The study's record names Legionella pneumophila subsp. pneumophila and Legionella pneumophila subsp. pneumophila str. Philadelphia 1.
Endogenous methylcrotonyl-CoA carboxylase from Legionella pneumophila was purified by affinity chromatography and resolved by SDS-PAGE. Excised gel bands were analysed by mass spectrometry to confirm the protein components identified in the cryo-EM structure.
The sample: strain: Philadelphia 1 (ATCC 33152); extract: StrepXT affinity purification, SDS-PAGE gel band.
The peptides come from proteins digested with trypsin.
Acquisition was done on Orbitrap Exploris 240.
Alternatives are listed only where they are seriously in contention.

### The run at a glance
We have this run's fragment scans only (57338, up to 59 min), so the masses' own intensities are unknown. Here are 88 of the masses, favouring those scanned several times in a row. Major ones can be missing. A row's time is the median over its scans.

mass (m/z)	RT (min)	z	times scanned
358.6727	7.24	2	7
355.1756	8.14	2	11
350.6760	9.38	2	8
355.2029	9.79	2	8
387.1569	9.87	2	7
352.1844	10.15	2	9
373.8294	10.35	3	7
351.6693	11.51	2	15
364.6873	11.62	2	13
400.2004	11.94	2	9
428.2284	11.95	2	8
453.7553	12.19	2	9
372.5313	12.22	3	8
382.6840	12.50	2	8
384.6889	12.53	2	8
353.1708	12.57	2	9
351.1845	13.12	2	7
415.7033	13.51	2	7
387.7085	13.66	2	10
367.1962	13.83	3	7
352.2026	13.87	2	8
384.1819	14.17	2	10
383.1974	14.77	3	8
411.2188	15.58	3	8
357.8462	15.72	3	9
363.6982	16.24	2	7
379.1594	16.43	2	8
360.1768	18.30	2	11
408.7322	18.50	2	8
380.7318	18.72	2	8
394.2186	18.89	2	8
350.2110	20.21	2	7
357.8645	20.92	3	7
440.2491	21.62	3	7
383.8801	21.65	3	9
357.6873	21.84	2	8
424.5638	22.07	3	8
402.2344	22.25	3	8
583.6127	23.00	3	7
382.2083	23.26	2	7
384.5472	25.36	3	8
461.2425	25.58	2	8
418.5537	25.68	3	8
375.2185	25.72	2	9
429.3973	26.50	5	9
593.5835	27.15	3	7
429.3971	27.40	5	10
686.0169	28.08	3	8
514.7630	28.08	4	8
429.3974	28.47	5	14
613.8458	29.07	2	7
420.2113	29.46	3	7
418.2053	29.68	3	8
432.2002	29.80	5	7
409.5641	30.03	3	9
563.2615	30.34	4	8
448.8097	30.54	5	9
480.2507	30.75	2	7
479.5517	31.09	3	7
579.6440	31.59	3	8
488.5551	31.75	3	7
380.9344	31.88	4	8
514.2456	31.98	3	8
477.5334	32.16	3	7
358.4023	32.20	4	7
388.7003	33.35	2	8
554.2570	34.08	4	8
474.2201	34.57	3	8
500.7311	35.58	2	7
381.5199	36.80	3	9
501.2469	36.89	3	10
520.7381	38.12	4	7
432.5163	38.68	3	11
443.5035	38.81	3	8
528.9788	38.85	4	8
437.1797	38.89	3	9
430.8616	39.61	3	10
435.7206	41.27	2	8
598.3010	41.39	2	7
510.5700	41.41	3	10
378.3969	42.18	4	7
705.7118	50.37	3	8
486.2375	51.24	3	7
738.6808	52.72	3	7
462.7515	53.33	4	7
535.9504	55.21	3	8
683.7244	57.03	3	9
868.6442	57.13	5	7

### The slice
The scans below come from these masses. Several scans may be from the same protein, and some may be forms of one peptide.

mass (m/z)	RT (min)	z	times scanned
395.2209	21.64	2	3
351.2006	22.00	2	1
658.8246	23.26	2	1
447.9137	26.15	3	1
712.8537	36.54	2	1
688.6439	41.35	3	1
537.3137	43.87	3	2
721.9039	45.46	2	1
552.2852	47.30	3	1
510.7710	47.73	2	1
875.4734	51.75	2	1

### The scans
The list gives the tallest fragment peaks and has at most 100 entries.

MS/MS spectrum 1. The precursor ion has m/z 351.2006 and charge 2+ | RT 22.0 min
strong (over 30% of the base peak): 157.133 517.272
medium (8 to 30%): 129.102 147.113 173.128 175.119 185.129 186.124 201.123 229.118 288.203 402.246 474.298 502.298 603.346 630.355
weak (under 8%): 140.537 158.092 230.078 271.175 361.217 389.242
ID: IADGGIR (probable)
Fragment annotation: 175.119 is y1; 288.203 is y2; 402.246 is y4; 517.272 is y5; 185.129 is b2; 158.092 is y1-NH3; 271.175 is y2-NH3; 157.133 is a2; 230.078 is internal DGG

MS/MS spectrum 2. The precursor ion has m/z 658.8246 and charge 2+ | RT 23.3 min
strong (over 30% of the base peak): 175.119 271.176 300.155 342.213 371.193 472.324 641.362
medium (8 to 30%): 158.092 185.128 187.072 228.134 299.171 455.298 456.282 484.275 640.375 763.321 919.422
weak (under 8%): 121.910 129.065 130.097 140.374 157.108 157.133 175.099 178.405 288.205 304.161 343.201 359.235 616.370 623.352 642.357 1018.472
ID: VGAAVGVGEGTDER (probable)
Fragment annotation: 175.119 is y1; 304.161 is y2; 763.321 is y7; 1018.472 is y10; 228.134 is b3; 299.171 is b4; 157.108 is y1-H2O; 158.092 is y1-NH3; 271.176 is a4

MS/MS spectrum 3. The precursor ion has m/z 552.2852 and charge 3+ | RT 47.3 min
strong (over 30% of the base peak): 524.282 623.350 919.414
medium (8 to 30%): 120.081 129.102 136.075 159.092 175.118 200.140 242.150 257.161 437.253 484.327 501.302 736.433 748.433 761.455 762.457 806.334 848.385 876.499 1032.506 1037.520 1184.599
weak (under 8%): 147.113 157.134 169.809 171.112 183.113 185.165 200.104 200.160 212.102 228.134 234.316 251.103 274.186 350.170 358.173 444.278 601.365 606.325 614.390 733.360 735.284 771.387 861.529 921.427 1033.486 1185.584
ID: IGGDKFDDAIVSYVR (secure)
Fragment annotation: 175.118 is y1; 274.186 is y2; 437.253 is y3; 524.282 is y4; 623.350 is y5; 736.433 is y6; 1037.520 is y9; 1184.599 is y10; 771.387 is y14++; 171.112 is b2; 228.134 is b3; 733.360 is b7; 848.385 is b8; 919.414 is b9; 1032.506 is b10; 257.161 is y2-NH3; 606.325 is y5-NH3; 358.173 is b7-H2O++; 200.140 is a3; 251.103 is internal SY; 350.170 is internal VSY; 120.081 is imm. F; 136.075 is imm. Y

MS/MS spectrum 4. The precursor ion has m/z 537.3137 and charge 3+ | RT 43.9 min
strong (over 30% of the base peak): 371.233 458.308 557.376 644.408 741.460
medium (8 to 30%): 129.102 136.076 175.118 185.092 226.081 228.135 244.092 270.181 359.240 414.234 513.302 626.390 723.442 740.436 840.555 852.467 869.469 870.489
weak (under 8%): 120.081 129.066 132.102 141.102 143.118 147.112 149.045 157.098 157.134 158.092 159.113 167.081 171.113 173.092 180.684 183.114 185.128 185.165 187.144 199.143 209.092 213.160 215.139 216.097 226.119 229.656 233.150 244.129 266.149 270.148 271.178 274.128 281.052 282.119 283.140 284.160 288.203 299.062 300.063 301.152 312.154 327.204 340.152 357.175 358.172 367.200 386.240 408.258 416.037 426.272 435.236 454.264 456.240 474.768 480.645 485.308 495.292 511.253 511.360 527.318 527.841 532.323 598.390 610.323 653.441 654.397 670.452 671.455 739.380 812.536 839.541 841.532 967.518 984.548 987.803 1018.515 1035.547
ID: DKGIVLNEPSVVALR (secure)
Fragment annotation: 175.118 is y1; 288.203 is y2; 359.240 is y3; 458.308 is y4; 229.656 is y4++; 557.376 is y5; 644.408 is y6; 741.460 is y7; 371.233 is y7++; 984.548 is y9; 244.129 is b2; 301.152 is b3; 414.234 is b4; 513.302 is b5; 626.390 is b6; 740.436 is b7; 869.469 is b8; 435.236 is b8++; 158.092 is y1-NH3; 271.178 is y2-NH3; 723.442 is y7-H2O; 967.518 is y9-NH3; 226.119 is b2-H2O; 283.140 is b3-H2O; 495.292 is b5-H2O; 474.768 is b9-H2O++; 1035.547 is b10-H2O; 386.240 is a4; 485.308 is a5; 598.390 is a6; 143.118 is internal GI-CO; 157.098 is internal PS-CO; 157.134 is internal AL-CO; 167.081 is internal PS-H2O; 171.113 is internal GI; 185.092 is internal PS; 185.128 is internal AL; 185.165 is internal IV-CO; 199.143 is internal VV; 213.160 is internal IV; 216.097 is internal NE-CO; 226.081 is internal NE-H2O; 228.135 is internal LN; 244.092 is internal NE; 266.149 is internal PSV-H2O; 270.181 is internal GIV; 284.160 is internal PSV; 327.204 is internal VLN; 357.175 is internal LNE; 454.264 is internal PSVVA

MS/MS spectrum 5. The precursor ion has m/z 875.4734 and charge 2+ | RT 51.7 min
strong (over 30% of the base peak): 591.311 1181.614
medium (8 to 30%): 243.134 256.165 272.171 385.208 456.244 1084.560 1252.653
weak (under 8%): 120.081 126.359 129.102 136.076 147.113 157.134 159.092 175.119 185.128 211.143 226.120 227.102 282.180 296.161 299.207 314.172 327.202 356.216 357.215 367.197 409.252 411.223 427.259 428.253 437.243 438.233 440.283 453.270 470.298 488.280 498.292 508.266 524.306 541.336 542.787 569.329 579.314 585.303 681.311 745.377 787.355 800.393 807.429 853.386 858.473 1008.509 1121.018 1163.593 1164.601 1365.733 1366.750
ID: AALELAPPELAADIAER (secure)
Fragment annotation: 175.119 is y1; 488.280 is y4; 745.377 is y7; 858.473 is y8; 1084.560 is y10; 542.787 is y10++; 1181.614 is y11; 591.311 is y11++; 1252.653 is y12; 1365.733 is y13; 256.165 is b3; 385.208 is b4; 498.292 is b5; 569.329 is b6; 585.303 is y5-H2O; 1163.593 is y11-H2O; 367.197 is b4-H2O; 357.215 is a4; 470.298 is a5; 541.336 is a6; 157.134 is internal AL-CO; 185.128 is internal AL; 227.102 is internal PE; 243.134 is internal LE; 282.180 is internal LAP; 296.161 is internal ALE-H2O; 314.172 is internal ALE; 356.216 is internal LEL; 411.223 is internal ELAP; 579.314 is internal PPELAA

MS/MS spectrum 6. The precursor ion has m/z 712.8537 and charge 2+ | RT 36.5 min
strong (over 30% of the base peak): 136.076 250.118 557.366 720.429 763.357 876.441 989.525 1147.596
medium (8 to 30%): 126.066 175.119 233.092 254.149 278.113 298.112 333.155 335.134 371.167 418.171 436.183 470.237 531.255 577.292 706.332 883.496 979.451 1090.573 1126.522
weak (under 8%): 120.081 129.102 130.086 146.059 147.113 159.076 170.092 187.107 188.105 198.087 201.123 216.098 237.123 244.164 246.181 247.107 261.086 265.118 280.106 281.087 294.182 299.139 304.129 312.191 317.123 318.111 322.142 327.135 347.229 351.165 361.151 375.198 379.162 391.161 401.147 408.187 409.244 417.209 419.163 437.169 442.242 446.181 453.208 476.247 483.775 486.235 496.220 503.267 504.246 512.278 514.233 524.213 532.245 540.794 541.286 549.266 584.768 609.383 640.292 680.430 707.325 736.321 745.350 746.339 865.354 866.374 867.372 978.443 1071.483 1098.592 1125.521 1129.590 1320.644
ID: NYGTLIGETTAER (secure)
Fragment annotation: 175.119 is y1; 375.198 is y3; 476.247 is y4; 577.292 is y5; 706.332 is y6; 763.357 is y7; 876.441 is y8; 989.525 is y9; 1090.573 is y10; 1147.596 is y11; 278.113 is b2; 335.134 is b3; 436.183 is b4; 549.266 is b5; 745.350 is y7-H2O; 1129.590 is y11-H2O; 261.086 is b2-NH3; 317.123 is b3-H2O; 318.111 is b3-NH3; 418.171 is b4-H2O; 531.255 is b5-H2O; 250.118 is a2; 408.187 is a4; 159.076 is internal GT; 304.129 is internal YGT-H2O; 322.142 is internal YGT; 136.076 is imm. Y

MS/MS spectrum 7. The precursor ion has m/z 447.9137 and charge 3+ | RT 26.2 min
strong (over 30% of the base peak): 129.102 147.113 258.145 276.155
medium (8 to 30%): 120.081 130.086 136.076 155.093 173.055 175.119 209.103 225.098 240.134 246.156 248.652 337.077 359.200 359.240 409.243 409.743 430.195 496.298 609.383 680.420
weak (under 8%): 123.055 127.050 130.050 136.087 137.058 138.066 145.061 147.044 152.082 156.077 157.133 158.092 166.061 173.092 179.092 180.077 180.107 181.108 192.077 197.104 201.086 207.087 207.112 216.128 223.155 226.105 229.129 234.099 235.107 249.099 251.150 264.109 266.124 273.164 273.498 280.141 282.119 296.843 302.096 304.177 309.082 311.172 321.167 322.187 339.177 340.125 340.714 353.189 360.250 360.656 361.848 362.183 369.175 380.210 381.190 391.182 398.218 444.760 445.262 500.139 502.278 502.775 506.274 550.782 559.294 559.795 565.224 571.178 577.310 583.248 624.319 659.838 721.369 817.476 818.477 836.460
ID: IKHEIGSAFPSR (probable)
Fragment annotation: 175.119 is y1; 359.200 is y3; 180.107 is y3++; 506.274 is y4; 577.310 is y5; 721.369 is y7; 550.782 is y10++; 836.460 is b8; 158.092 is y1-NH3; 559.294 is y5-H2O; 120.081 is imm. F

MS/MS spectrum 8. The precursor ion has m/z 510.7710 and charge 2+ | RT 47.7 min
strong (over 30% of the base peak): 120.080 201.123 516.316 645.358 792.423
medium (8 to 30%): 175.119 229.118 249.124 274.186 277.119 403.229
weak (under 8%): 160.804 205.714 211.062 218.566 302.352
ID: DLFEIEVR (secure)
Fragment annotation: 175.119 is y1; 274.186 is y2; 403.229 is y3; 516.316 is y4; 645.358 is y5; 792.423 is y6; 229.118 is b2; 201.123 is a2; 249.124 is internal FE-CO; 277.119 is internal FE; 120.080 is imm. F

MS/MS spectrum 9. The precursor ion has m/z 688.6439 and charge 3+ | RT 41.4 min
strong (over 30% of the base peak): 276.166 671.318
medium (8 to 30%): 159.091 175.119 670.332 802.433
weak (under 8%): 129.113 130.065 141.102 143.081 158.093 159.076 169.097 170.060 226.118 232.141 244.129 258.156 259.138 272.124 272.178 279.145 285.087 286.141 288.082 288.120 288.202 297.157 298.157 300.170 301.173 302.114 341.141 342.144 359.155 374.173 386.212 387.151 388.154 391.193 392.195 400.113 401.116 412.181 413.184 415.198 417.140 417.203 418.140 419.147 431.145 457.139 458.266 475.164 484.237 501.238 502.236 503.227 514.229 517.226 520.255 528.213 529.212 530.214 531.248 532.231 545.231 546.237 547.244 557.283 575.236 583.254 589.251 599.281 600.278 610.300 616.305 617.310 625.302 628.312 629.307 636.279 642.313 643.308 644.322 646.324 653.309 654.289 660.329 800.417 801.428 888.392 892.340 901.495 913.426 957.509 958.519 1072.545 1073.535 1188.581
ID: unidentified

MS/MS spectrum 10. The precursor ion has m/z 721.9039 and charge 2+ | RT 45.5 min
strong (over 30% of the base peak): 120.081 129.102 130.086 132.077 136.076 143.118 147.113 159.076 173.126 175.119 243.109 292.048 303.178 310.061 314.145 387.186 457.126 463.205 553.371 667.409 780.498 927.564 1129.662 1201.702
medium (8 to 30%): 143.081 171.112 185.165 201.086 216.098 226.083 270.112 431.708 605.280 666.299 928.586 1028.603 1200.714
ID: NQATTFLGGPPLVK (favoured)
Fragment annotation: 147.113 is y1; 553.371 is y5; 667.409 is y7; 780.498 is y8; 927.564 is y9; 1129.662 is y11; 243.109 is b2; 314.145 is b3; 129.102 is y1-H2O; 130.086 is y1-NH3; 226.083 is b2-NH3; 120.081 is imm. F

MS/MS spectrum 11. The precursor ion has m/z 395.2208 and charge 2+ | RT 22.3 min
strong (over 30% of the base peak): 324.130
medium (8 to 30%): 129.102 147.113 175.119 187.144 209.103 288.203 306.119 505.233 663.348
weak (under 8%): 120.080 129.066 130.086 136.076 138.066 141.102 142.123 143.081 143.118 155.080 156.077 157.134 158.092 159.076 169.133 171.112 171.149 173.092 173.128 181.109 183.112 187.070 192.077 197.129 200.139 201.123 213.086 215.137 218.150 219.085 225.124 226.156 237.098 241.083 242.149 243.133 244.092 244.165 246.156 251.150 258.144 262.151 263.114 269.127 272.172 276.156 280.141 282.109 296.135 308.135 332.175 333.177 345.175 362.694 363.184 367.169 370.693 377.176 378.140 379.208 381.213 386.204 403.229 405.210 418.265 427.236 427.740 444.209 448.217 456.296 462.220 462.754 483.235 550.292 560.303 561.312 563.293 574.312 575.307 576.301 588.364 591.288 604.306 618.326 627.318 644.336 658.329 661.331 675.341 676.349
ID: LTIEGEK (probable)
Fragment annotation: 147.113 is y1; 276.156 is y2; 333.177 is y3; 462.220 is y4; 575.307 is y5; 676.349 is y6; 215.137 is b2; 129.102 is y1-H2O; 130.086 is y1-NH3; 258.144 is y2-H2O; 444.209 is y4-H2O; 197.129 is b2-H2O; 187.144 is a2

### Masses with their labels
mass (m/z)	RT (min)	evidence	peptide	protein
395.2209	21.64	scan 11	LTIEGEK	Small heat shock protein HspC2 (Q5ZSM4)
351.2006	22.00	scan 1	IADGGIR	guaB
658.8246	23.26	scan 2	VGAAVGVGEGTDER	guaB
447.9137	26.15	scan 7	IKHEIGSAFPSR	mreB
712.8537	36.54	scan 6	NYGTLIGETTAER	mreB
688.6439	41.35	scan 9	unlabelled	-
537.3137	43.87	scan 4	DKGIVLNEPSVVALR	mreB
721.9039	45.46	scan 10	NQATTFLGGPPLVK (uncertain)	-
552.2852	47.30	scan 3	IGGDKFDDAIVSYVR	mreB
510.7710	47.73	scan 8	DLFEIEVR	mreB
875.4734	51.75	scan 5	AALELAPPELAADIAER	mreB

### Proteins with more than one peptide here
- Scans 1 and 2: 2 peptides of Inosine-5'-monophosphate dehydrogenase (guaB, Q5ZUR9). These scans cover residues 220-233 and 335-341 of its 490 residues.
- Scans 3, 4, 5, 6, 7 and 8: 6 peptides of Cell shape-determining protein MreB (mreB, Q5ZXC1). These scans cover residues 30-44, 189-203, 205-237 and 273-289 of its 347 residues.